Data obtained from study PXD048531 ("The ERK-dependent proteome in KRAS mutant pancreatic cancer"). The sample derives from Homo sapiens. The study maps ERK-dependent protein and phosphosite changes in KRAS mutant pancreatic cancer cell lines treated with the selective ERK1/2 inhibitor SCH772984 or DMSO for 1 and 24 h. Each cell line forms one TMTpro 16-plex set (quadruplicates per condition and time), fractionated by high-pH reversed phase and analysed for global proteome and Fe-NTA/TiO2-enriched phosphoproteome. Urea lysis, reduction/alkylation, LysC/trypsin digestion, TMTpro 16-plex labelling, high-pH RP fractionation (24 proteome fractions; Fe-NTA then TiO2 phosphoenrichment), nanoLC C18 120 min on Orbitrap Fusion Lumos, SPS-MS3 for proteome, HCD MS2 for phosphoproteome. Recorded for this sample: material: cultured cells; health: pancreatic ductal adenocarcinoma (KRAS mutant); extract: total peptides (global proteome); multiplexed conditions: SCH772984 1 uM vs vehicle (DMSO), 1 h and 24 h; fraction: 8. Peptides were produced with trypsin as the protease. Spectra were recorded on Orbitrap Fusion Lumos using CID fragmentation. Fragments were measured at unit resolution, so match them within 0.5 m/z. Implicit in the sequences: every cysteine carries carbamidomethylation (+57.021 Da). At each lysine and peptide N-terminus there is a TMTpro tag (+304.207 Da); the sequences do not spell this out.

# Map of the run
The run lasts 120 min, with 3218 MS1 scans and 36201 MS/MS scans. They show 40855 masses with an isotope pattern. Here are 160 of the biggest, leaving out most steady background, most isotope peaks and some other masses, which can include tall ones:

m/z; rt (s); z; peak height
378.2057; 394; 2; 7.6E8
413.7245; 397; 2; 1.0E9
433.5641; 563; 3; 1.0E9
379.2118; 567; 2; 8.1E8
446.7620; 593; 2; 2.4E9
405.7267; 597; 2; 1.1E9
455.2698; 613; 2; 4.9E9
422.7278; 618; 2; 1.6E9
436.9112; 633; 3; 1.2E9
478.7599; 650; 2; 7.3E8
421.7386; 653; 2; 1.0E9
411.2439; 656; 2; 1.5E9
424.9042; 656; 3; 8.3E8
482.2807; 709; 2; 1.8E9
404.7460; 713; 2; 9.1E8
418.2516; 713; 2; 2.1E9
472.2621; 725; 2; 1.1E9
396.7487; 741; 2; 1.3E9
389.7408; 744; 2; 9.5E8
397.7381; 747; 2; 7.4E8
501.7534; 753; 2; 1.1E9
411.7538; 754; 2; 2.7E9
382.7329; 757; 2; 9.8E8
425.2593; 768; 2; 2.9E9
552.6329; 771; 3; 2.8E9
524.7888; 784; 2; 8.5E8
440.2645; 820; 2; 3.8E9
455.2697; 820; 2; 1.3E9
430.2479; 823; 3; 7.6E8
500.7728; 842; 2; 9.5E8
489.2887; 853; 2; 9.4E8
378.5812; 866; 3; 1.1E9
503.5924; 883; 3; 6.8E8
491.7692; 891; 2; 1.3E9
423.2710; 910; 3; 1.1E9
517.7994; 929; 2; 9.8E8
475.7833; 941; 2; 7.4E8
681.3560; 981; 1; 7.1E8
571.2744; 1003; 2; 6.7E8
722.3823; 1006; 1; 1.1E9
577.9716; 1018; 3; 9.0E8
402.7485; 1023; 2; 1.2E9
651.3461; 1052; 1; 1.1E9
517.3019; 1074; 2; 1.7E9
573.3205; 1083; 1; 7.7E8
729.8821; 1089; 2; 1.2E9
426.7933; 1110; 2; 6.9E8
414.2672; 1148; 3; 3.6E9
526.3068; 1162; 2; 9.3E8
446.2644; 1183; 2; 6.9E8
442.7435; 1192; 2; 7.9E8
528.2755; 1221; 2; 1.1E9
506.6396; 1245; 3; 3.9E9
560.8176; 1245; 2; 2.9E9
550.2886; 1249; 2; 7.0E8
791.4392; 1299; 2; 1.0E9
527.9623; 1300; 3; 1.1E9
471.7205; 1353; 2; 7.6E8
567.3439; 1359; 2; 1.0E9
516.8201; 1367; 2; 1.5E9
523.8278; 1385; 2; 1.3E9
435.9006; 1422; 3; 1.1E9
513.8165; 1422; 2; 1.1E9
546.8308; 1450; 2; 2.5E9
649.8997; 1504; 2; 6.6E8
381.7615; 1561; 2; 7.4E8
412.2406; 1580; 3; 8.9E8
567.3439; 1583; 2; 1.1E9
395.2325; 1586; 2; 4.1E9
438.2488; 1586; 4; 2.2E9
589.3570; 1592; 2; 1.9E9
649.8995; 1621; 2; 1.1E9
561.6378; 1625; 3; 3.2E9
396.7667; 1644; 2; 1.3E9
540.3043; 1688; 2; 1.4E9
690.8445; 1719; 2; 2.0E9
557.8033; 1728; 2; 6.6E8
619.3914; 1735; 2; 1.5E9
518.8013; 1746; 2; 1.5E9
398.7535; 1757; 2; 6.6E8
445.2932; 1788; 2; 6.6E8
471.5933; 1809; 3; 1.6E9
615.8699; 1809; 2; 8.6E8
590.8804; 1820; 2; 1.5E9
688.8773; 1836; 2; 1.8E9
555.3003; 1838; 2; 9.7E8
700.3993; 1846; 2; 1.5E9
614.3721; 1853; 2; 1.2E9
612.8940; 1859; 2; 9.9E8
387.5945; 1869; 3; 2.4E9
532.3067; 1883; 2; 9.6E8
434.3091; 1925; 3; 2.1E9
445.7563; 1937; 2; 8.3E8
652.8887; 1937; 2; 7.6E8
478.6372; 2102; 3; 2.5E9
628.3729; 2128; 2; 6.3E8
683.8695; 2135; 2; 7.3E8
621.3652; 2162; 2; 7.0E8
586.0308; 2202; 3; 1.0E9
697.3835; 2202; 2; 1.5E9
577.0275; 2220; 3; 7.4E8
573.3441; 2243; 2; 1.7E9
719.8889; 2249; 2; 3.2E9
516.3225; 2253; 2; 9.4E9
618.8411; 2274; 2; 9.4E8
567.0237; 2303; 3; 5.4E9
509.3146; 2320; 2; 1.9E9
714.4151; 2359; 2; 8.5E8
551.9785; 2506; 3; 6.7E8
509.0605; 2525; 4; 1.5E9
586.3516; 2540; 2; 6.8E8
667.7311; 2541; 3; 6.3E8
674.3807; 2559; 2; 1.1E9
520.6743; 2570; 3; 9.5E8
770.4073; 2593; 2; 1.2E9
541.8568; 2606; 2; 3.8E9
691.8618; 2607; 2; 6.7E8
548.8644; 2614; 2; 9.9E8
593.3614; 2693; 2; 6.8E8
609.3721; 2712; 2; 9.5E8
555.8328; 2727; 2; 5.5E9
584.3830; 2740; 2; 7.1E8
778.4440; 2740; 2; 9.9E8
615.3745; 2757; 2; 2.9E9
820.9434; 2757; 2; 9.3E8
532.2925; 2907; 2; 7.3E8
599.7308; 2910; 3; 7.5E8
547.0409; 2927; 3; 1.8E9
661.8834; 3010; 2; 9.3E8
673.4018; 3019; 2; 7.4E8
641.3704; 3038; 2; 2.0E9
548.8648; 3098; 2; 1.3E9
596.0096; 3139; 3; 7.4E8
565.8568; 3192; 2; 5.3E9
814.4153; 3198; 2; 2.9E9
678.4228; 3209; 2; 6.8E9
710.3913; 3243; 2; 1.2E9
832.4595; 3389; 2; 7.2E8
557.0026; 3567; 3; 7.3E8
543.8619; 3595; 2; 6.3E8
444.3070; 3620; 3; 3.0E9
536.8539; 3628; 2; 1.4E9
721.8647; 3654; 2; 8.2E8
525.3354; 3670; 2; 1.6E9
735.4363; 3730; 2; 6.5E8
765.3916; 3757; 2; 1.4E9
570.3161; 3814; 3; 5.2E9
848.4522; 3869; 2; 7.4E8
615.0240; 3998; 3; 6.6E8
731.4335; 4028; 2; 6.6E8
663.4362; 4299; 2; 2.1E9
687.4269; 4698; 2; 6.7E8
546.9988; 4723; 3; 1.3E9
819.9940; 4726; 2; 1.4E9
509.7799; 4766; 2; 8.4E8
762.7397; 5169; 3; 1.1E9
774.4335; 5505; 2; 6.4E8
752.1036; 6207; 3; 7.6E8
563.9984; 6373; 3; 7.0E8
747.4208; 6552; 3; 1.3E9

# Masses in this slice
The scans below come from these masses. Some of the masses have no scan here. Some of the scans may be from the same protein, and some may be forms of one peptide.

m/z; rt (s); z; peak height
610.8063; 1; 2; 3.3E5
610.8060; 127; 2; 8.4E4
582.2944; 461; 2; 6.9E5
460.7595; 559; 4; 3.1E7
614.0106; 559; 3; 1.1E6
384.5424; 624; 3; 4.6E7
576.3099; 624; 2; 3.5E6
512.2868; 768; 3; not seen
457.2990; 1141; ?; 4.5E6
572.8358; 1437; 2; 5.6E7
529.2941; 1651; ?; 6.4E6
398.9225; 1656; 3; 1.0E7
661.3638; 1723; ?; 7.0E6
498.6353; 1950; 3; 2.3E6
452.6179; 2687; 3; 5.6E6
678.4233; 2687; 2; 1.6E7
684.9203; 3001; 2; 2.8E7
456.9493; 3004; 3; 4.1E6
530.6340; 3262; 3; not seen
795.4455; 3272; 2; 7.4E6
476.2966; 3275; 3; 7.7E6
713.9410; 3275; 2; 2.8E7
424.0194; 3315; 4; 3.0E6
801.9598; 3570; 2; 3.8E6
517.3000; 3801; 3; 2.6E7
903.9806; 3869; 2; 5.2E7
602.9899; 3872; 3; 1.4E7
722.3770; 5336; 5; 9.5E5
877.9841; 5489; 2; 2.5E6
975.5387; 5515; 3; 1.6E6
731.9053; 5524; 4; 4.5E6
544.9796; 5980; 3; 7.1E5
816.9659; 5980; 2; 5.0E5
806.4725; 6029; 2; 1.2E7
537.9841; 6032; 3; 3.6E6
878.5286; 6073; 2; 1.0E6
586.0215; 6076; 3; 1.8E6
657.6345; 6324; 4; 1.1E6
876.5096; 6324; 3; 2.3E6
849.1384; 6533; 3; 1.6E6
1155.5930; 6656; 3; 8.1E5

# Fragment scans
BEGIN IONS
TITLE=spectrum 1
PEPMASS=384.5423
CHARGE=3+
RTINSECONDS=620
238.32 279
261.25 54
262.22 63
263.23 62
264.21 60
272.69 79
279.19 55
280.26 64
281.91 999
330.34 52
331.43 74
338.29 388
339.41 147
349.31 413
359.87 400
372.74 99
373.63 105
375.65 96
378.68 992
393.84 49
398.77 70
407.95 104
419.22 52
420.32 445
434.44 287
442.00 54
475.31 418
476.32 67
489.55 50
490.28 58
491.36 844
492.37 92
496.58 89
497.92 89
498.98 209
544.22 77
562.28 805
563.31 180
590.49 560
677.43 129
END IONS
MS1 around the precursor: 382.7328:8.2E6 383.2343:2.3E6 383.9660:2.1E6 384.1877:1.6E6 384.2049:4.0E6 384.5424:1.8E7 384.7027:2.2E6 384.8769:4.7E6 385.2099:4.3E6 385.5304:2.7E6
Peak identities: 338.29 y2 +YR; 475.31 y3 +H; 238.32 y3++; 562.28 y4 +S; 281.91 y4++; 331.43 y5++ +V; 359.87 y6++ +G; 434.44 b1 +E; 491.36 b2 +G; 590.49 b3 +V; 677.43 b4 +S; 407.95 b5++ +H; 489.55 b6++ +Y; 330.34 b4-H2O++; 398.77 b5-H2O++; 378.68 precursor-H2O+++; 476.32 y3 isotope; 492.37 b2 isotope; 563.31 y4 isotope
Putative IDs: {"EGVSHYR": "99%"}
Protein: GPI-anchor transamidase component PIGT (PIGT, Q969N2)

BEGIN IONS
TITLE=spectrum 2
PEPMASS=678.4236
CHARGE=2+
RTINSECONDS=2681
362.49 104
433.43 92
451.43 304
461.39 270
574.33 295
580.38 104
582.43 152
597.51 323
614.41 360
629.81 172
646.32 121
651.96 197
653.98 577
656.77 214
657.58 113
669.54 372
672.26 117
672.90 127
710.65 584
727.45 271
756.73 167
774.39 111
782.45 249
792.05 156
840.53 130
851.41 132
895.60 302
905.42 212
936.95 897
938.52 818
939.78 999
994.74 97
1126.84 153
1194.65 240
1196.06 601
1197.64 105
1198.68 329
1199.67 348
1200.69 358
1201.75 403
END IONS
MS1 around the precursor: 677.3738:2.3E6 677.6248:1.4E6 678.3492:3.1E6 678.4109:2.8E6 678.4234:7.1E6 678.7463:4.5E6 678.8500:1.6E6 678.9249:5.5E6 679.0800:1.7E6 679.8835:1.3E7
Peak identities: 451.43 y1 +K; 580.38 y2 +E; 782.45 y4 +TT; 895.60 y5 +L; 994.74 y6 +V; 362.49 b1 +G; 461.39 b2 +V; 574.33 b3 +L; 905.42 b6 +TTE; 433.43 a2 or y1-H2O; 669.54 precursor-H2O++
Putative IDs: {"GVLTTEK": "95%"}
Protein: Golgi phosphoprotein 3 (GOLPH3, Q9H4A6)

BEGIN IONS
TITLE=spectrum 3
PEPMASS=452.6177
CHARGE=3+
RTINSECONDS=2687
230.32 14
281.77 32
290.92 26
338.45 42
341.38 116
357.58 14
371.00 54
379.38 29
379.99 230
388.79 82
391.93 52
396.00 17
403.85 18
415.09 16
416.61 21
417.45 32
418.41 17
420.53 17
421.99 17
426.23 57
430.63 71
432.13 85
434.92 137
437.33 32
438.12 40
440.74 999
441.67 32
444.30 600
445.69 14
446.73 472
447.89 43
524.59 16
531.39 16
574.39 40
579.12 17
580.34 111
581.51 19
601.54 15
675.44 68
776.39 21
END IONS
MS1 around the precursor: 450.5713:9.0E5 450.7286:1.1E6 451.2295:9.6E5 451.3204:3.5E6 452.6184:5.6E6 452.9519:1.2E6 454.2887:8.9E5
Peak identities: 580.34 y2 +EK; 290.92 y2++; 341.38 y3++ +T; 391.93 y4++ +T; 574.39 b3 +GVL; 675.44 b4 +T; 338.45 b4++; 776.39 b5 +T; 388.79 b5++; 379.99 b5-H2O++; 444.30 b6-H2O++; 446.73 precursor-H2O+++; 581.51 y2 isotope
Putative IDs: {"GVLTTEK": "70%", "VLTGTEK": "15%"}
More than one peptide fits the precursor and some of the fragments.
Protein: Golgi phosphoprotein 3 (GOLPH3, Q9H4A6), if the peptide is right

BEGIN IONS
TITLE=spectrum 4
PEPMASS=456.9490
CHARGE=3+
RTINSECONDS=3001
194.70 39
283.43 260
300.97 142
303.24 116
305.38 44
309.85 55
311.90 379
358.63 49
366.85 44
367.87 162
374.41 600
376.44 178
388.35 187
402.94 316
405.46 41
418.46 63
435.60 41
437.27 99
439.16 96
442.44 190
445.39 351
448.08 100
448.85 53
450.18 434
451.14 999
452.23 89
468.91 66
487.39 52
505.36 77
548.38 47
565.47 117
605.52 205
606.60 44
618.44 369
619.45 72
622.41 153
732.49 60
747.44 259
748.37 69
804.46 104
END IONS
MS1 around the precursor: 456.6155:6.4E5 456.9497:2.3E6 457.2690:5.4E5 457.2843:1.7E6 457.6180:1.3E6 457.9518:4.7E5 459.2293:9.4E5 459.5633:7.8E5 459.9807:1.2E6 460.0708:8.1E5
Peak identities: 565.47 y2 +NK; 283.43 y2++; 622.41 y3 +G; 311.90 y3++; 376.44 y4++ +E; 418.46 b1 +I; 505.36 b2 +S; 618.44 b3 +I; 747.44 b4 +E; 374.41 b4++; 804.46 b5 +G; 402.94 b5++; 548.38 y2-NH3; 487.39 b2-H2O; 451.14 precursor-H2O+++; 619.45 b3 isotope; 748.37 b4 isotope
Putative IDs: {"ISIEGNK": "99%"}
Protein: Protein IWS1 homolog (IWS1, Q96ST2)

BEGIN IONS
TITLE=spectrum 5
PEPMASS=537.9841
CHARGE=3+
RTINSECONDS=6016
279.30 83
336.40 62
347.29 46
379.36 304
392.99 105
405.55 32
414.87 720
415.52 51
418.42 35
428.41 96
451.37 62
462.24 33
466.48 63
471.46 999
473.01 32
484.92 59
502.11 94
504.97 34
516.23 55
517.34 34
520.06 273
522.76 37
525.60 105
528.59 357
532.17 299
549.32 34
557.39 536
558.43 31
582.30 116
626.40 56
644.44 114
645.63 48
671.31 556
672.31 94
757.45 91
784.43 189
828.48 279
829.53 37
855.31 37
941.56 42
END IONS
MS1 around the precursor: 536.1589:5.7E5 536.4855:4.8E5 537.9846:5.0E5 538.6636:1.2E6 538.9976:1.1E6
Peak identities: 347.29 y3 +GDR; 557.39 y5 +PL; 279.30 y5++; 671.31 y6 +N; 336.40 y6++; 784.43 y7 +I; 392.99 y7++; 855.31 y8 +A; 428.41 y8++; 484.92 y9++ +L; 549.32 y10++ +E; 418.42 b1 +I; 644.44 b3 +PE; 757.45 b4 +L; 379.36 b4++; 828.48 b5 +A; 414.87 b5++; 941.56 b6 +I; 471.46 b6++; 528.59 b7++ +N; 626.40 b3-H2O; 462.24 b6-H2O++; 532.17 precursor-H2O+++; 558.43 y5 isotope; 645.63 b3 isotope; 672.31 y6 isotope; 829.53 b5 isotope
Putative IDs: {"IPELAINPLGDR": "99%"}
Protein: Calcineurin B homologous protein 1 (CHP1, Q99653)

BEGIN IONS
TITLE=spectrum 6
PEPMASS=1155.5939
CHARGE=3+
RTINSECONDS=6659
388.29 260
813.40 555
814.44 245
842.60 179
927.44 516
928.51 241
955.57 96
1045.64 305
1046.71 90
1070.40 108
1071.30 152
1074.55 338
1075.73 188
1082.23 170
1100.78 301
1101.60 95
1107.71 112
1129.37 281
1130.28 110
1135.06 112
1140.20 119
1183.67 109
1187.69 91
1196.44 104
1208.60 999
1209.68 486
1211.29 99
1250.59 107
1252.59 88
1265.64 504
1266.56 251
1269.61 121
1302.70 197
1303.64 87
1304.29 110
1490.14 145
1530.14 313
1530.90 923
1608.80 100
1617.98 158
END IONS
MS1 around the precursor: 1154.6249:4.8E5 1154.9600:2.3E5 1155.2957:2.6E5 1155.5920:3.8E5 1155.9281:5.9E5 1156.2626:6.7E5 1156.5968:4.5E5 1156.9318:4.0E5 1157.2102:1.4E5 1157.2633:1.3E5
Peak identities: 388.29 y4; 813.40 y8; 927.44 y9 +N; 1074.55 y10 +F; 1187.69 y11 +I; 1302.70 y12 +D; 1100.78 y20++; 1129.37 y21++ +G; 1045.64 b7; 1208.60 b8 +Y; 1265.64 b9 +G; 1082.23 b17++; 1196.44 b19++ +DI; 1269.61 b20++ +F; 1490.14 b24++; 1530.14 b25-H2O++; 1608.80 b27-H2O++ or b27-NH3++; 814.44 y8 isotope; 928.51 y9 isotope; 1046.71 b7 isotope; 1075.73 y10 isotope; 1209.68 b8 isotope; 1266.56 b9 isotope
Putative IDs: {"PQDLTDAYGPPSNFLEIDIFNPQTVGVGR": "90%"}
Protein: Sorting nexin-12 (SNX12, Q9UMY4)

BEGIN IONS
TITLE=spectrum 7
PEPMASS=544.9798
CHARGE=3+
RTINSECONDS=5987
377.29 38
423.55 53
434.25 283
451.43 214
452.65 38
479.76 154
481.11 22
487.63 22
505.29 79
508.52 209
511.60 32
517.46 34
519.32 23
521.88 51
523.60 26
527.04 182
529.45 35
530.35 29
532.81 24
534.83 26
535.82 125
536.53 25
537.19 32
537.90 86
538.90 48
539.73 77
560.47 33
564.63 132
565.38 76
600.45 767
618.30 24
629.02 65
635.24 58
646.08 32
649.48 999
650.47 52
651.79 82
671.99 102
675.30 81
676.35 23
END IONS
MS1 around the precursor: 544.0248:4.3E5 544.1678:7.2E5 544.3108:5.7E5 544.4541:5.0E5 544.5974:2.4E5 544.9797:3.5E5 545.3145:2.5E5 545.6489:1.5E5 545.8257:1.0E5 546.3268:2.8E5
Peak identities: 377.29 y3 +DSR; 505.29 y5 +AG; 618.30 y6 +L; 675.30 y7 +G; 451.43 y9++ +LI; 479.76 b6++; 508.52 b7++ +G; 434.25 y4 or b1; 600.45 y12++ or b9++; 676.35 y7 isotope
Putative IDs: {"ELNALIGLAGDSR": "99%"}
Protein: EF-hand calcium-binding domain-containing protein 14 (EFCAB14, O75071)

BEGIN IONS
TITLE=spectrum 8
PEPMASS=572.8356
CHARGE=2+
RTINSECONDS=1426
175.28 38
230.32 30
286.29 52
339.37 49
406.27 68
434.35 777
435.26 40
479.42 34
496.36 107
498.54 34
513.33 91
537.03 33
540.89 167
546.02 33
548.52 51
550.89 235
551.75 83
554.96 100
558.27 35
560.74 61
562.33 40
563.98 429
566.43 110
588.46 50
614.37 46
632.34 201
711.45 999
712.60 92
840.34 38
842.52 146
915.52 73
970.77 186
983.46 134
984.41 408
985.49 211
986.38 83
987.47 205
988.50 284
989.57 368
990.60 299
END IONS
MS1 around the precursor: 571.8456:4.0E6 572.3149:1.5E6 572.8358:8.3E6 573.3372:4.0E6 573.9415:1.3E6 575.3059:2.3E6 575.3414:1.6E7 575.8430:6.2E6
Peak identities: 175.28 y1 +R; 711.45 y6; 434.35 b1 +E; 632.34 b3 +PT; 842.52 b5 +PI; 286.29 y2-NH3; 496.36 y4-NH3; 406.27 a1; 513.33 y4 or b2-H2O; 563.98 precursor-H2O++; 435.26 b1 isotope; 712.60 y6 isotope
Putative IDs: {"EPTPIQR": "99%"}
Protein: Probable ATP-dependent RNA helicase DDX23 (DDX23, Q9BUQ8)

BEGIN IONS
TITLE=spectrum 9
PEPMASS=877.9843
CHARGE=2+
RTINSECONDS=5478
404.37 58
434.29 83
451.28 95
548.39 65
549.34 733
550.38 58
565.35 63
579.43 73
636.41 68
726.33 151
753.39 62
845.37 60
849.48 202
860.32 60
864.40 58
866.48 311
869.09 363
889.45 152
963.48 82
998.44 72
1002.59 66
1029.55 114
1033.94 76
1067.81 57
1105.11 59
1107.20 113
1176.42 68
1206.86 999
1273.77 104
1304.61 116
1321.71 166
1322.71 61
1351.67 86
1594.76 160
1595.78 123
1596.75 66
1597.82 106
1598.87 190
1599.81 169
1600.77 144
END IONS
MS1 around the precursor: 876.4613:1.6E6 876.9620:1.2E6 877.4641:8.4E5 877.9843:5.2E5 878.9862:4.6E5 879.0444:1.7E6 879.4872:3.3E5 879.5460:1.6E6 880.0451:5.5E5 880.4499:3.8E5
Peak identities: 451.28 y1 +K; 579.43 y2 +Q; 726.33 y3 +F; 889.45 y4 +Y; 1002.59 y5 +I; 1206.86 y7 +GF; 1321.71 y8 +N(+0.98); 434.29 b1 +E; 549.34 b2 +N(+0.98); 753.39 b4 +GF; 866.48 b5 +I; 1029.55 b6 +Y; 1304.61 b8 +FQ; 849.48 b5-NH3; 869.09 precursor-H2O++; 550.38 b2 isotope; 1322.71 y8 isotope
Putative IDs: {"EN(+0.98)GFIYFQK": "98%"}
Protein: BRO1 domain-containing protein BROX (BROX, Q5VW32)

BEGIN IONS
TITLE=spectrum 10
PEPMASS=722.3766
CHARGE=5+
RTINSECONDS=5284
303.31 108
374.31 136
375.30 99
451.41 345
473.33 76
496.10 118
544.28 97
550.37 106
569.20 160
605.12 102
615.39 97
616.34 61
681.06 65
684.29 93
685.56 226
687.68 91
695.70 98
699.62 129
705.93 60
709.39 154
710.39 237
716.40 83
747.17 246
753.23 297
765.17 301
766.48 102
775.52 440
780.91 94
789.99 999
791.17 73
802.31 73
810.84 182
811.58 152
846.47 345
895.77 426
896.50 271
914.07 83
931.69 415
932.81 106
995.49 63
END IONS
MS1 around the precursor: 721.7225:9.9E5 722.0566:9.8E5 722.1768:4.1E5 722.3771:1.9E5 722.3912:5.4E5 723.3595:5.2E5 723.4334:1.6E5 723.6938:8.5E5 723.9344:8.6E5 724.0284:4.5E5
Peak identities: -
Putative IDs: no peptide assigned

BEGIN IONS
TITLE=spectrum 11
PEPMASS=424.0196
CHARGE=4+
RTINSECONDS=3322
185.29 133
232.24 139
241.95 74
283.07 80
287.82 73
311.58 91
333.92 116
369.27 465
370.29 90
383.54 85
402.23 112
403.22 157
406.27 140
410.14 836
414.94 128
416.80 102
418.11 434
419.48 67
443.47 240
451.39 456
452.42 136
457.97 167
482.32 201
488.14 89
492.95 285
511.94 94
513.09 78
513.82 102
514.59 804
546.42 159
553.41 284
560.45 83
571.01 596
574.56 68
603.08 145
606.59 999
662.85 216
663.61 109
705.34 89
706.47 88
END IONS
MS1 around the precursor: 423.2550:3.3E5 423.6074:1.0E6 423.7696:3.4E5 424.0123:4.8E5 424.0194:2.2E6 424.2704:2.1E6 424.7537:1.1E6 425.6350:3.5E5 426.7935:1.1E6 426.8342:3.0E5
Peak identities: 232.24 y2 +GR; 369.27 y3 +H; 185.29 y3++; 482.32 y4 +L; 241.95 y4++; 553.41 y5 +A; 333.92 y6++ +L; 511.94 y10++; 560.45 y11++ +P; 574.56 b2 +LR; 287.82 b2++; 457.97 b6++; 514.59 b7++ +I; 571.01 b8++ +L; 606.59 b9++ +A; 546.42 a2; 419.48 precursor-H2O++++; 370.29 y3 isotope
Putative IDs: {"LRPGVSILALHGR": "99%"}
Protein: Probable ATP-dependent RNA helicase DDX10 (DDX10, Q13206)

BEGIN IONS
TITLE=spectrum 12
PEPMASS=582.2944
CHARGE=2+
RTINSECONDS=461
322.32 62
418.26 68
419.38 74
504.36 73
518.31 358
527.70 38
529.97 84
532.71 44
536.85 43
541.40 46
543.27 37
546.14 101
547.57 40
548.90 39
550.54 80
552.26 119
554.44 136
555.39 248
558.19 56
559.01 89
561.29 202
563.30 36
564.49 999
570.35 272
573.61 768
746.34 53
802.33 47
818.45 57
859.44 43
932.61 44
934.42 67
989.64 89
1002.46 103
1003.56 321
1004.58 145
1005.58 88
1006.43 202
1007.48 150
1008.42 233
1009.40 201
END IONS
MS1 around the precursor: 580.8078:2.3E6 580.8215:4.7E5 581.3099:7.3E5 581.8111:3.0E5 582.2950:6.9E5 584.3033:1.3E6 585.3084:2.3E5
Peak identities: 802.33 y12; 419.38 b2 +GG; 818.45 b9; 932.61 b11 +GG; 989.64 b12 +G; 573.61 precursor-H2O++
Putative IDs: {"GGGGGGGGGGGGR": "90%"}
Protein: rRNA 2'-O-methyltransferase fibrillarin (FBL, P22087) (or a close relative)

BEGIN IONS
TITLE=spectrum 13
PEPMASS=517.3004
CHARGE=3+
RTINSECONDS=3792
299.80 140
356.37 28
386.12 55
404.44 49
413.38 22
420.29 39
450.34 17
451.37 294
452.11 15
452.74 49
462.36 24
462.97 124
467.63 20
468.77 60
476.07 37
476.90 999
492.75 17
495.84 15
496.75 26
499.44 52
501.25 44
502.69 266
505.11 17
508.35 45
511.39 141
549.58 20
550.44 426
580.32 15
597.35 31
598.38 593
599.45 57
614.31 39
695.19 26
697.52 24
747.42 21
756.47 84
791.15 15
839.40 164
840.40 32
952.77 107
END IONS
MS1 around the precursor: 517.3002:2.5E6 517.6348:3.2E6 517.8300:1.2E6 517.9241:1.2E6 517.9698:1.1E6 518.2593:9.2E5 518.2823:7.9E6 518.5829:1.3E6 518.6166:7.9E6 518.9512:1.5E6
Peak identities: 451.37 y1 +K; 598.38 y2 +F; 299.80 y2++; 356.37 y3++ +I; 413.38 y5++ +GG; 839.40 b5; 420.29 b5++; 952.77 b6 +I; 476.90 b6++; 550.44 b7++ +F; 697.52 a3; 511.39 precursor-H2O+++; 599.45 y2 isotope; 840.40 b5 isotope
Putative IDs: {"QYEGGIFK": "95%"}
Protein: Uridine 5'-monophosphate synthase (UMPS, P11172)

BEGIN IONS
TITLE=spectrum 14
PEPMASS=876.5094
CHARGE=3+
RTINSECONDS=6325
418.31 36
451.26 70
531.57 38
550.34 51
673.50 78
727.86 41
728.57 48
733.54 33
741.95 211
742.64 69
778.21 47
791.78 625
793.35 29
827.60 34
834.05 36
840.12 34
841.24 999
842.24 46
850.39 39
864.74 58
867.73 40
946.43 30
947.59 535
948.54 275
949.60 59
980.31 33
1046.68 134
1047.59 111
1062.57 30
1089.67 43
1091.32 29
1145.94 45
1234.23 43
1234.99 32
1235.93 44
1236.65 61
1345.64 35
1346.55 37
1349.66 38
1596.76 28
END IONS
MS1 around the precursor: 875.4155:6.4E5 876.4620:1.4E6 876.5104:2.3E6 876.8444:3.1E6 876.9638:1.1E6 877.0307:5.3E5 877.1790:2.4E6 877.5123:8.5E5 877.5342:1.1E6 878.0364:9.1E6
Peak identities: 451.26 y1 +K; 550.34 y2 +V; 793.35 y5 +SGV; 850.39 y6 +G; 947.59 y7 +P; 1046.68 y8 +V; 418.31 b1 +I; 1345.64 b10; 673.50 b10++; 741.95 b11++ +H; 791.78 b12++ +V; 841.24 b13++ +V; 1047.59 y8 isotope; 1346.55 b10 isotope
Putative IDs: {"IASWADLVNAHVVPGSGVVK": "99%"}
Protein: Uridine 5'-monophosphate synthase (UMPS, P11172)

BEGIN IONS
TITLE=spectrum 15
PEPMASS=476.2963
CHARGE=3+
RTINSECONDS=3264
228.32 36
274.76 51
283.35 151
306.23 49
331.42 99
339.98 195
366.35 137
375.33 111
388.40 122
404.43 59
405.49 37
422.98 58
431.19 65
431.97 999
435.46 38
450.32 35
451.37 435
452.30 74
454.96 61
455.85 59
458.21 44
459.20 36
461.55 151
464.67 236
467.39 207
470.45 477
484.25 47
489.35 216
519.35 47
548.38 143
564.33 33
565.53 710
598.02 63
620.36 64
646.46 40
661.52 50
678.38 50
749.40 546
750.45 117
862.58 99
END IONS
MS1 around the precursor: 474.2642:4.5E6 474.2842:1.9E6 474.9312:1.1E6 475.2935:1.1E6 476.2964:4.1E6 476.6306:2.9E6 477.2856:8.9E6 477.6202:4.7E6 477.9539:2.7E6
Peak identities: 451.37 y1 +K; 565.53 y2 +N; 283.35 y2++; 678.38 y3 +L; 339.98 y3++; 404.43 y4++ +E; 454.96 y5++ +T; 519.35 b2 +TL; 620.36 b3 +T; 749.40 b4 +E; 375.33 b4++; 862.58 b5 +L; 431.97 b5++; 548.38 y2-NH3; 661.52 y3-NH3; 366.35 b4-H2O++; 422.98 b5-H2O++; 470.45 precursor-H2O+++; 452.30 y1 isotope; 750.45 b4 isotope
Putative IDs: {"TLTELNK": "98%"}
Protein: Synaptosomal-associated protein 23 (SNAP23, O00161)

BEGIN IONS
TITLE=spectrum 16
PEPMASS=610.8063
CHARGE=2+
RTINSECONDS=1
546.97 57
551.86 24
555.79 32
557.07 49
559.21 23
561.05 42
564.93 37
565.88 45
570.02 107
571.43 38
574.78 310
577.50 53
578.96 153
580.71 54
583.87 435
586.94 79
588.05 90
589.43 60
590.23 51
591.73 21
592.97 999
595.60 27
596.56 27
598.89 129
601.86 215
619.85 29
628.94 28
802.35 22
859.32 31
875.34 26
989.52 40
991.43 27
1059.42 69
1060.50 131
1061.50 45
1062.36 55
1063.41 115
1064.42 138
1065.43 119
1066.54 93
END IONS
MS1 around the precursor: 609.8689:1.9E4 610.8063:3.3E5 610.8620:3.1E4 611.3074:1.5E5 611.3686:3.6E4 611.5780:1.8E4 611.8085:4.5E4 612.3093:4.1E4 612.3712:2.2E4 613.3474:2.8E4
Relative to scan 12, this peptide measures about 57.02 Da heavier. Recurring here: that scan's b12 and y12. Shifted by that mass: that scan's b9 to 875.34 (b10 here).
Peak identities: 802.35 y12; 859.32 y13 +G; 875.34 b10; 989.52 b12 +GG; 601.86 precursor-H2O++
Putative IDs: {"GGGGGGGGGGGGGR": "90%"}
Protein: rRNA 2'-O-methyltransferase fibrillarin (FBL, P22087) (or a close relative)

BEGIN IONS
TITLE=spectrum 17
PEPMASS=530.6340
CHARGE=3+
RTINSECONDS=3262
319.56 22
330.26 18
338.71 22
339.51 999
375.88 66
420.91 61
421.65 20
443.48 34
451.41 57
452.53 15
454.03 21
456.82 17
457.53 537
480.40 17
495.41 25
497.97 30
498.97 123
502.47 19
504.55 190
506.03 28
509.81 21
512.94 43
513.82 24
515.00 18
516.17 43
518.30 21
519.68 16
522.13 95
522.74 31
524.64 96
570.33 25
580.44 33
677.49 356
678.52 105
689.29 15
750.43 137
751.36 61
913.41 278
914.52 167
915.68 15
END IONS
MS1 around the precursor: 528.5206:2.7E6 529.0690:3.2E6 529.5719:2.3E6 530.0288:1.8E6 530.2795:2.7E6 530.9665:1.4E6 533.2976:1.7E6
Peak identities: 451.41 y1 +K; 580.44 y2 +E; 677.49 y3 +P; 339.51 y3++; 420.91 y4++ +Y; 750.43 b4; 375.88 b4++; 913.41 b5 +Y; 457.53 b5++; 506.03 b6++ +P; 570.33 b7++ +E; 524.64 precursor-H2O+++; 452.53 y1 isotope; 678.52 y3 isotope; 751.36 b4 isotope; 914.52 b5 isotope
Putative IDs: {"LTCAYPEK": "98%"}
Protein: Trophoblast glycoprotein (TPBG, Q13641)

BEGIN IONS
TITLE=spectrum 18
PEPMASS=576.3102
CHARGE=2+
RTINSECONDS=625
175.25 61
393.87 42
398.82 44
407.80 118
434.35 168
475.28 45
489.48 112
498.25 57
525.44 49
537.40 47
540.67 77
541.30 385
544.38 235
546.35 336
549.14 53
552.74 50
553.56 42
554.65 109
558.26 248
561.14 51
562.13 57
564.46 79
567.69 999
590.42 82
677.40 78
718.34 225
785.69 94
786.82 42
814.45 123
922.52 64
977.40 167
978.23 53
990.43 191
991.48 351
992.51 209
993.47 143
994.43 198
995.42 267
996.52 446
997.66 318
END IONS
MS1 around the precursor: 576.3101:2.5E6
The same neutral mass as scan 1, at another charge and at about the same time. Shared peaks include that scan's b1, b3, b4, b5++, b6++ and y3.
Peak identities: 175.25 y1 +R; 475.28 y3 +HY; 718.34 y6 +GVS; 434.35 b1 +E; 590.42 b3 +GV; 677.40 b4 +S; 814.45 b5 +H; 407.80 b5++; 977.40 b6 +Y; 489.48 b6++; 567.69 precursor-H2O++; 978.23 b6 isotope
Putative IDs: {"EGVSHYR": "98%"}
Protein: GPI-anchor transamidase component PIGT (PIGT, Q969N2)

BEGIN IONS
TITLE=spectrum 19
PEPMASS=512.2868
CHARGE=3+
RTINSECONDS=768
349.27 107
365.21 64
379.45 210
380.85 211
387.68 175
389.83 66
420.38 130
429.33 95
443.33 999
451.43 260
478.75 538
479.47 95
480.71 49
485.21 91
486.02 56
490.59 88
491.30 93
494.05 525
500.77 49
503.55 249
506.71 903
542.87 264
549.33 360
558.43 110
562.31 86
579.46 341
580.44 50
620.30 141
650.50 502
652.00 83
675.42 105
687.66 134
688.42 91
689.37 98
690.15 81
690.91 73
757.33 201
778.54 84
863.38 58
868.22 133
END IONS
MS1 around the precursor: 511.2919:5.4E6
Peak identities: 451.43 y1 +K; 579.46 y2 +Q; 650.50 y3 +A; 778.54 y4 +Q; 389.83 y4++; 494.05 y6++ +AH; 558.43 y7++ +E; 420.38 b1 +D; 549.33 b2 +E; 620.30 b3 +A; 757.33 b4 +H; 379.45 b4++; 443.33 b5++ +Q; 478.75 b6++ +A; 542.87 b7++ +Q; 506.71 precursor-H2O+++; 580.44 y2 isotope
Putative IDs: {"DEAHQAQK": "99%"}
Protein: Serine/threonine-protein phosphatase 2A 56 kDa regulatory subunit gamma isoform (PPP2R5C, Q13362)

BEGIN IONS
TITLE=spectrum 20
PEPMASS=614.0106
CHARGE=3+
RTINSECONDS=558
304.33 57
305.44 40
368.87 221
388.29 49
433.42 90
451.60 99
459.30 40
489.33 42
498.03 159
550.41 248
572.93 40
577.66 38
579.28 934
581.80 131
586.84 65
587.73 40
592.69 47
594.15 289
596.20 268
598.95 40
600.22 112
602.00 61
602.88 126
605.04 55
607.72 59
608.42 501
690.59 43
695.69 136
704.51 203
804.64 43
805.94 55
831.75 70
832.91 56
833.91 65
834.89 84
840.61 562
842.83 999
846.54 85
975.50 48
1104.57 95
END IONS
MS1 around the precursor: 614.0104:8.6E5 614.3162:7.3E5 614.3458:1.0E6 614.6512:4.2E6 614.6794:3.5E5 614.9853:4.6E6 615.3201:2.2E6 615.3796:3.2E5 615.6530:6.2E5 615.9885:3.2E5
Peak identities: 451.60 y1 +K; 607.72 y2 +R; 304.33 y2++; 368.87 y3++ +E; 498.03 y5++ +EE; 690.59 y8++ +QQE; 846.54 b4; 975.50 b5 +E; 1104.57 b6 +E; 695.69 b8++ +ER; 608.42 precursor-H2O+++
Putative IDs: {"RQQEEEERK": "95%", "QQEEEERKR": "5%"}
More than one peptide fits the precursor and some of the fragments.
Protein: Spectrin beta chain, non-erythrocytic 1 (SPTBN1, Q01082)

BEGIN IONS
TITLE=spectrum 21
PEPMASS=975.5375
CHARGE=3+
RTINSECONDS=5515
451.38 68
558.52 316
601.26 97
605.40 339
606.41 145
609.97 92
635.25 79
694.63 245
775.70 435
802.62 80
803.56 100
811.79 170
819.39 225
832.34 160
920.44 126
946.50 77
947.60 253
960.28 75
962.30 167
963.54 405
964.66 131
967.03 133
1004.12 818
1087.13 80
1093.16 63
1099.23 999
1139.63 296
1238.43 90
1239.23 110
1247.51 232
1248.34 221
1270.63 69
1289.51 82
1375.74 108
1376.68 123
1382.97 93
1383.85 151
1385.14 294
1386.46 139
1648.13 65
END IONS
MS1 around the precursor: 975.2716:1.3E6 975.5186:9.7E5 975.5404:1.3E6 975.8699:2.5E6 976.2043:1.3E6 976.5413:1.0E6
Peak identities: 451.38 y1 +K; 963.54 y5; 775.70 y8++ +PGK; 819.39 y9++ +S; 1375.74 b10; 946.50 y5-NH3; 1270.63 b9-H2O; 964.66 y5 isotope
Putative IDs: {"SFTETMSSLSPGKPWQTK": "90%"}
Protein: MYG1 exonuclease (MYG1, Q9HB07)

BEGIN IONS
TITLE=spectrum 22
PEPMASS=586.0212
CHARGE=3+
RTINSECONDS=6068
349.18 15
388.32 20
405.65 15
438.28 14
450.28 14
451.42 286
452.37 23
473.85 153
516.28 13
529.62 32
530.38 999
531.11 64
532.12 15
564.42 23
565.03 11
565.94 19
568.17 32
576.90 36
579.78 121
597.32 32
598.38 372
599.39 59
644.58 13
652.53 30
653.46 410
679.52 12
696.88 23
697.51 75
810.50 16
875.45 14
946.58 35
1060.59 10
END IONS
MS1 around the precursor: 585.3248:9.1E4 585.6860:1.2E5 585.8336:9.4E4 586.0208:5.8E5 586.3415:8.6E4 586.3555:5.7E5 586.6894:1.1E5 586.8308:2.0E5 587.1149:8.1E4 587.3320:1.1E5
Peak identities: 451.42 y1 +K; 598.38 y2 +F; 697.51 y3 +V; 946.58 b6; 473.85 b6++; 530.38 b7++ +I; 579.78 b8++ +V; 653.46 b9++ +F; 452.37 y1 isotope; 599.39 y2 isotope
Putative IDs: {"VDDQIAIVFK": "99%"}
Protein: Serine/threonine-protein phosphatase 2A activator (PTPA, Q15257)

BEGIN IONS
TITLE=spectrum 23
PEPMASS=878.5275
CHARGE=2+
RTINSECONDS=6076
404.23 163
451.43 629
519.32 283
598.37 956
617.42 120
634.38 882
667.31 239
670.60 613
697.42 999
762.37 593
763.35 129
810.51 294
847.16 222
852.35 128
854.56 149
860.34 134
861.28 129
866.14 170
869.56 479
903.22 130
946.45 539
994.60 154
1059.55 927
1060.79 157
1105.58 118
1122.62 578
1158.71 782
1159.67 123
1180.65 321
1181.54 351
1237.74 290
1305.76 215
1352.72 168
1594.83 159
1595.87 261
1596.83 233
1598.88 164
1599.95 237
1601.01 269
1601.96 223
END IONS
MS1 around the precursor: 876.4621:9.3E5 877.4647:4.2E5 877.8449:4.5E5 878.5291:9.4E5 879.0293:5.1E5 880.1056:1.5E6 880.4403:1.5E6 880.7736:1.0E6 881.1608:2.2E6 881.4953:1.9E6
The same neutral mass as scan 22, in a different charge state and at about the same time. The peaks in common include that scan's b6, y1, y2 and y3.
Peak identities: 451.43 y1 +K; 598.37 y2 +F; 697.42 y3 +V; 810.51 y4 +I; 994.60 y6 +IA; 1122.62 y7 +Q; 1237.74 y8 +D; 1352.72 y9 +D; 404.23 b1 +V; 519.32 b2 +D; 634.38 b3 +D; 762.37 b4 +Q; 946.45 b6 +IA; 1059.55 b7 +I; 1158.71 b8 +V; 1305.76 b9 +F; 1105.58 y7-NH3; 869.56 precursor-H2O++; 763.35 b4 isotope; 1159.67 b8 isotope
Putative IDs: {"VDDQIAIVFK": "99%"}
Protein: Serine/threonine-protein phosphatase 2A activator (PTPA, Q15257)

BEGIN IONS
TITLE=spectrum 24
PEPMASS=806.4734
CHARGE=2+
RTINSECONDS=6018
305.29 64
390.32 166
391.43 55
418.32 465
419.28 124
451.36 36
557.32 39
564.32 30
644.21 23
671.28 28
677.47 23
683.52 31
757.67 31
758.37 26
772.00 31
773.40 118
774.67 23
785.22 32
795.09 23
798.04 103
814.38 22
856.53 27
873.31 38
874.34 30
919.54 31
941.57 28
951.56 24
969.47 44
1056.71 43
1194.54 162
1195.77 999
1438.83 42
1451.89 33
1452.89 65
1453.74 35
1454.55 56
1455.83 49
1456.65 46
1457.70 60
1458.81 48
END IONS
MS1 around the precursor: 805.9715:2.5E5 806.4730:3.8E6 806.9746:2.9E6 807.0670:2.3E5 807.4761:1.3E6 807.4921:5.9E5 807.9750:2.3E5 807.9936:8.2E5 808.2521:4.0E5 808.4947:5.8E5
The same neutral mass as scan 5, in a different charge state and at about the same time. Shared peaks include that scan's b1, b3, b4, b6, y5 and y6.
Peak identities: 557.32 y5; 671.28 y6 +N; 1194.54 y11; 418.32 b1 +I; 644.21 b3 +PE; 757.67 b4 +L; 941.57 b6 +AI; 951.56 y9-NH3; 390.32 a1; 419.28 b1 isotope
Putative IDs: {"IPELAINPLGDR": "90%"}
Protein: Calcineurin B homologous protein 1 (CHP1, Q99653)

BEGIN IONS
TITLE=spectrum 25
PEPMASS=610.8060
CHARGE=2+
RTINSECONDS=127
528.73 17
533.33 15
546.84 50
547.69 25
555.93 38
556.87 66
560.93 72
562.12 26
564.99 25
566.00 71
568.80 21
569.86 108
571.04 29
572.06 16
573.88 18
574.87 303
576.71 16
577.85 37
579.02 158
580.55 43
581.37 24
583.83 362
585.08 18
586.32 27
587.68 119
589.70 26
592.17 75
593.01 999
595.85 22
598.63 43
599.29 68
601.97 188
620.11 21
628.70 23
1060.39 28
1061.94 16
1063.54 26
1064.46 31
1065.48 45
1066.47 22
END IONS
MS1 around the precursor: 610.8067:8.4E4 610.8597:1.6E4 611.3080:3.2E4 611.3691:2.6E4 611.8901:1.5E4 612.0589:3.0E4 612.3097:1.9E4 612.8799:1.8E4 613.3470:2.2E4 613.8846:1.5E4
Peak identities: 533.33 b4; 601.97 precursor-H2O++
Putative IDs: {"GGGGGGGGGGGGGR": "60%", "anything else": "40%"}
Protein: rRNA 2'-O-methyltransferase fibrillarin (FBL, P22087) (or a close relative), if the peptide is right

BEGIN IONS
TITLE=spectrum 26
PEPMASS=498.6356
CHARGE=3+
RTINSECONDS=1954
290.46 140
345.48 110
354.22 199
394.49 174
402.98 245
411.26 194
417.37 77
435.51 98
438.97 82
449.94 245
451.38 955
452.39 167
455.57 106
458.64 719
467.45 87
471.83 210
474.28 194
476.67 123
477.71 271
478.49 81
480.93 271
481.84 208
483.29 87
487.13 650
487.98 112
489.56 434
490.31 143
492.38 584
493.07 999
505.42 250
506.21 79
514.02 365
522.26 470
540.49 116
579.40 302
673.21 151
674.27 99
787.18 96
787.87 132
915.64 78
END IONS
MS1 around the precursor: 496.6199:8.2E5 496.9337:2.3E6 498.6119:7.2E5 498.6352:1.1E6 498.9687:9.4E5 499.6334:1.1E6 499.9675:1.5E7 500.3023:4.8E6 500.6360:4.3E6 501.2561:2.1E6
Peak identities: 451.38 y1 +K; 579.40 y2 +Q; 290.46 y2++; 411.26 y4++ +NQ; 505.42 b2 +SL; 394.49 b5++ +PAN; 915.64 b6 +Q; 458.64 b6++; 522.26 b7++ +Q; 493.07 precursor-H2O+++; 452.39 y1 isotope
Putative IDs: {"SLPANQQK": "98%"}
Protein: Carnosine N-methyltransferase (CARNMT1, Q8N4J0)

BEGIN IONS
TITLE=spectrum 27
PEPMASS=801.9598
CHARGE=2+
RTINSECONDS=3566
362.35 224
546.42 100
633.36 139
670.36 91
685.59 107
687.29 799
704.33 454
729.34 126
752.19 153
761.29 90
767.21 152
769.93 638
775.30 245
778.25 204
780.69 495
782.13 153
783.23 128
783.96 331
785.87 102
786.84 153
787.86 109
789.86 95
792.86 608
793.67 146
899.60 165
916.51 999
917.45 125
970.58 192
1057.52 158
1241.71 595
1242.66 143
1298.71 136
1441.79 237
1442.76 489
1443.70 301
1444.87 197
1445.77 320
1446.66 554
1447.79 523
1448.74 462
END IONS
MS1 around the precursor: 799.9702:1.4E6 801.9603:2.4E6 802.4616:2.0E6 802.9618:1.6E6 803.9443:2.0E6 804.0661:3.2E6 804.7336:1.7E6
Peak identities: 687.29 y7; 899.60 y9 +VL; 970.58 y10 +A; 1057.52 y11 +S; 1241.71 y13 +PS; 362.35 b1 +G; 546.42 b3 +PS; 633.36 b4 +S; 704.33 b5 +A; 916.51 b7 +VL; 670.36 y7-NH3; 775.30 a6; 792.86 precursor-H2O++; 917.45 b7 isotope; 1242.66 y13 isotope
Putative IDs: {"GPSSAVLPSALGSR": "90%"}
Protein: Protein phosphatase 1 regulatory subunit 3D (PPP1R3D, O95685)

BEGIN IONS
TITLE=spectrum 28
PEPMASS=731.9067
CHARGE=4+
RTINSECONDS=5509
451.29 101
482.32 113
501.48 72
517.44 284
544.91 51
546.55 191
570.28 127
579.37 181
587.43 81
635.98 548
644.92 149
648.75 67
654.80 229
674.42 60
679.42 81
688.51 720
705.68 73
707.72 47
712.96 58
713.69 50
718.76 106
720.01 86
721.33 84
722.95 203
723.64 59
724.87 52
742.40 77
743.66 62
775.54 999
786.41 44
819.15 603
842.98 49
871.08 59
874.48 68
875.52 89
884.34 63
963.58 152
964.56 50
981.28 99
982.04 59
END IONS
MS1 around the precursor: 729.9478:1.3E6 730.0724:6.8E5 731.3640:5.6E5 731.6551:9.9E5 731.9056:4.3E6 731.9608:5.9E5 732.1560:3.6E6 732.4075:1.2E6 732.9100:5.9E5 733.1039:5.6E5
The same neutral mass as scan 21, at another charge and at about the same time. Shared peaks include that scan's y1, y5, y8++ and y9++.
Peak identities: 451.29 y1 +K; 963.58 y5; 482.32 y5++; 775.54 y8++ +PGK; 819.15 y9++ +S; 546.55 y9+++; 875.52 y10++ +L; 644.92 b9++; 688.51 b10++ +S; 635.98 b9-H2O++; 679.42 b10-H2O++; 964.56 y5 isotope
Putative IDs: {"SFTETMSSLSPGKPWQTK": "90%"}
Protein: MYG1 exonuclease (MYG1, Q9HB07)

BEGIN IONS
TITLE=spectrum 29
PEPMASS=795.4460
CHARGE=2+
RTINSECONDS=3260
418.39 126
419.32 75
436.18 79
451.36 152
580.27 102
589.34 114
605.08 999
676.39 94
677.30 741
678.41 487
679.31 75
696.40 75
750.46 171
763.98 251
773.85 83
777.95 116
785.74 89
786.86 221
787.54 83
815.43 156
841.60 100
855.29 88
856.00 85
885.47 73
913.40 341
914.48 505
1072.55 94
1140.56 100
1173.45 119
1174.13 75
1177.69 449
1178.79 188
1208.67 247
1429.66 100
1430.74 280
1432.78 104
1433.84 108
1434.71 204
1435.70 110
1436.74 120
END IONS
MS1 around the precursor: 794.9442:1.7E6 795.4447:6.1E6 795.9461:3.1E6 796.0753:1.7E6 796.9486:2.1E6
The same neutral mass as scan 17, in a different charge state and at about the same time. The peaks in common include scan 17's b4, b5, y1, y2 and y3.
Peak identities: 451.36 y1 +K; 580.27 y2 +E; 677.30 y3 +P; 418.39 b1 +L; 750.46 b4 +TCA; 913.40 b5 +Y; 885.47 a5
Putative IDs: {"LTCAYPEK": "99%"}
Protein: Trophoblast glycoprotein (TPBG, Q13641)

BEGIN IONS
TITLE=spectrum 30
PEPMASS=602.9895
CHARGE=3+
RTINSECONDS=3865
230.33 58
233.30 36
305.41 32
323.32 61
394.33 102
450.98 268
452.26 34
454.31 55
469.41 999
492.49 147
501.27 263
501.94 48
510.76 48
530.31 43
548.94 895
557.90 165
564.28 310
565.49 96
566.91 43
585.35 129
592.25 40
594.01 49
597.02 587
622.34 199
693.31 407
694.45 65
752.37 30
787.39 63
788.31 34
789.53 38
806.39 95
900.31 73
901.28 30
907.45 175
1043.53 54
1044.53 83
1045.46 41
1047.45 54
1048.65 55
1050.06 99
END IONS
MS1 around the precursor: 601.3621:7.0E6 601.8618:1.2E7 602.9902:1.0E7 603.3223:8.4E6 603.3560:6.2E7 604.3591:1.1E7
Peak identities: 564.28 y4; 693.31 y5 +E; 806.39 y6 +L; 907.45 y7 +T; 454.31 y7++; 510.76 y8++ +L; 530.31 b2 +PQ; 787.39 b4 +EQ; 394.33 b4++; 450.98 b5++ +L; 501.27 b6++ +T; 557.90 b7++ +L; 622.34 b8++ +E; 752.37 b10++ +PY; 492.49 b6-H2O++; 548.94 b7-H2O++; 597.02 precursor-H2O+++; 788.31 b4 isotope
Putative IDs: {"PQEQLTLEPYER": "99%"}
Protein: rRNA 2'-O-methyltransferase fibrillarin (FBL, P22087) (or a close relative)

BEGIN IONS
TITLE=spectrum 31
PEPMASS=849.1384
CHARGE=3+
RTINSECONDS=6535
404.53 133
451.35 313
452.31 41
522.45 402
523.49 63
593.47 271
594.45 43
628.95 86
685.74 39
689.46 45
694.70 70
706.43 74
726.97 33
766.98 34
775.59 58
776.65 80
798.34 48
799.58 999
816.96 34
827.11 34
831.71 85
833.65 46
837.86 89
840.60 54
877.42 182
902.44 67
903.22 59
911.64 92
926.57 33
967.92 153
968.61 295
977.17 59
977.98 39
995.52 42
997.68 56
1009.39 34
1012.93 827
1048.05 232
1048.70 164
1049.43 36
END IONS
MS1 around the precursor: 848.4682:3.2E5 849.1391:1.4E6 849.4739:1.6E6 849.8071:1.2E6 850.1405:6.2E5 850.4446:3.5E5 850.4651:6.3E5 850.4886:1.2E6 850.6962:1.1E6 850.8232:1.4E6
Peak identities: 451.35 y1 +K; 522.45 y2 +A; 593.47 y3 +A; 706.43 y4 +L; 995.52 y7 +DSS; 926.57 b6; 628.95 b9++ +CLG; 694.70 b10++ +M; 833.65 b12++ +YD; 877.42 b13++ +S; 977.17 b15++ +SL; 1012.93 b16++ +A; 1048.05 b17++ +A; 775.59 y5-H2O; 766.98 b11-H2O++; 911.64 b14-H2O++; 452.31 y1 isotope; 523.49 y2 isotope; 594.45 y3 isotope
Putative IDs: {"VPALIQCLGMYDSSLAAK": "99%"}
Protein: Peroxisomal acyl-coenzyme A oxidase 3 (ACOX3, O15254)

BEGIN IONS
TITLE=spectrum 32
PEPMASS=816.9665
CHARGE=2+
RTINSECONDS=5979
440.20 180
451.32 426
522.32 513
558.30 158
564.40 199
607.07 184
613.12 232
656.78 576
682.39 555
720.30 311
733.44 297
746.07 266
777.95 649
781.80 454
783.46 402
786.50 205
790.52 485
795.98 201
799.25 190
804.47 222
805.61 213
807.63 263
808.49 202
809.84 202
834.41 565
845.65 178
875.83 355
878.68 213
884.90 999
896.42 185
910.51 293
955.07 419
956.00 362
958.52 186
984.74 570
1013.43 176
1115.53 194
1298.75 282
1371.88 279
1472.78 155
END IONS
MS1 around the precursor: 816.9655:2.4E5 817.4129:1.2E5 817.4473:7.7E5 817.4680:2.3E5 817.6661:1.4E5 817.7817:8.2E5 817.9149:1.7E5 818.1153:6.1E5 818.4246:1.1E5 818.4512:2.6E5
Peak identities: 451.32 y9++; 845.65 b5; 958.52 b6 +I; 1371.88 b11
Putative IDs: {"ELNALIGLAGDSR": "60%", "anything else": "40%"}
Protein: EF-hand calcium-binding domain-containing protein 14 (EFCAB14, O75071), if the peptide is right

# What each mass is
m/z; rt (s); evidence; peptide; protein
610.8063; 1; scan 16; GGGGGGGGGGGGGR; FBL (or a close relative)
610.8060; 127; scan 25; GGGGGGGGGGGGGR (uncertain); FBL (or a close relative), if the peptide is right
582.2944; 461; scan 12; GGGGGGGGGGGGR; FBL (or a close relative)
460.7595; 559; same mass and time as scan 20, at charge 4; RQQEEEERK; SPTBN1
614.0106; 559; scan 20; RQQEEEERK; SPTBN1
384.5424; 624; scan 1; EGVSHYR; PIGT
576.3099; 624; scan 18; EGVSHYR; PIGT
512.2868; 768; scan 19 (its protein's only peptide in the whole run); DEAHQAQK; PPP2R5C (rests on one peptide)
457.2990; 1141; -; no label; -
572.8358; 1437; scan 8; EPTPIQR; DDX23
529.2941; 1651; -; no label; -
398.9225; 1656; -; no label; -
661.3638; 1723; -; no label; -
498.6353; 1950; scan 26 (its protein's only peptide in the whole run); SLPANQQK; CARNMT1 (rests on one peptide)
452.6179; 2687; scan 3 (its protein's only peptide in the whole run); GVLTTEK (uncertain); GOLPH3, if the peptide is right (rests on one peptide)
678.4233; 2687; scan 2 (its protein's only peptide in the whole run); GVLTTEK; GOLPH3 (rests on one peptide)
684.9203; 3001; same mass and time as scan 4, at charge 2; ISIEGNK; IWS1
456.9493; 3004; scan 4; ISIEGNK; IWS1
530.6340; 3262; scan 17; LTCAYPEK; TPBG
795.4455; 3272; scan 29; LTCAYPEK; TPBG
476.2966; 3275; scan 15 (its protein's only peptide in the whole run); TLTELNK; SNAP23 (rests on one peptide)
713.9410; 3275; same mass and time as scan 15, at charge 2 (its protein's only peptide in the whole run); TLTELNK; SNAP23 (rests on one peptide)
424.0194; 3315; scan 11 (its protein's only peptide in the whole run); LRPGVSILALHGR; DDX10 (rests on one peptide)
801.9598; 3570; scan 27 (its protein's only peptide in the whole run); GPSSAVLPSALGSR; PPP1R3D (rests on one peptide)
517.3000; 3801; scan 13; QYEGGIFK; UMPS
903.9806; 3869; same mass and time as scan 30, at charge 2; PQEQLTLEPYER; FBL (or a close relative)
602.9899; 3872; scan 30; PQEQLTLEPYER; FBL (or a close relative)
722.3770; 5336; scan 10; no label; -
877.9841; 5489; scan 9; EN(+0.98)GFIYFQK; BROX
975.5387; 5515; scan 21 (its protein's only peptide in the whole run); SFTETMSSLSPGKPWQTK; MYG1 (rests on one peptide)
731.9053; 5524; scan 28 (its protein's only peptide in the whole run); SFTETMSSLSPGKPWQTK; MYG1 (rests on one peptide)
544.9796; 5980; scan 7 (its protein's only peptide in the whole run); ELNALIGLAGDSR; EFCAB14 (rests on one peptide)
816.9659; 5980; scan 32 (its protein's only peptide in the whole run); ELNALIGLAGDSR (uncertain); EFCAB14, if the peptide is right (rests on one peptide)
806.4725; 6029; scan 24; IPELAINPLGDR; CHP1
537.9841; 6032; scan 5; IPELAINPLGDR; CHP1
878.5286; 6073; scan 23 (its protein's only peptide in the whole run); VDDQIAIVFK; PTPA (rests on one peptide)
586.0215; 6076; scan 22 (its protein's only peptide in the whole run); VDDQIAIVFK; PTPA (rests on one peptide)
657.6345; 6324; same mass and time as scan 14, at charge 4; IASWADLVNAHVVPGSGVVK; UMPS
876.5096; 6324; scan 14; IASWADLVNAHVVPGSGVVK; UMPS
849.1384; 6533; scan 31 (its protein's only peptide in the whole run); VPALIQCLGMYDSSLAAK; ACOX3 (rests on one peptide)
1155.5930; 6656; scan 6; PQDLTDAYGPPSNFLEIDIFNPQTVGVGR; SNX12

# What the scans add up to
- Scans 12, 16 and 30: 3 peptides of rRNA 2'-O-methyltransferase fibrillarin (FBL, P22087). These scans cover residues 46-59 and 293-304 of its 321 residues. Each could also come from a close relative. Scan 25 may belong here too.
- Scans 13 and 14: 2 peptides of Uridine 5'-monophosphate synthase (UMPS, P11172). These scans cover residues 325-352 of its 480 residues.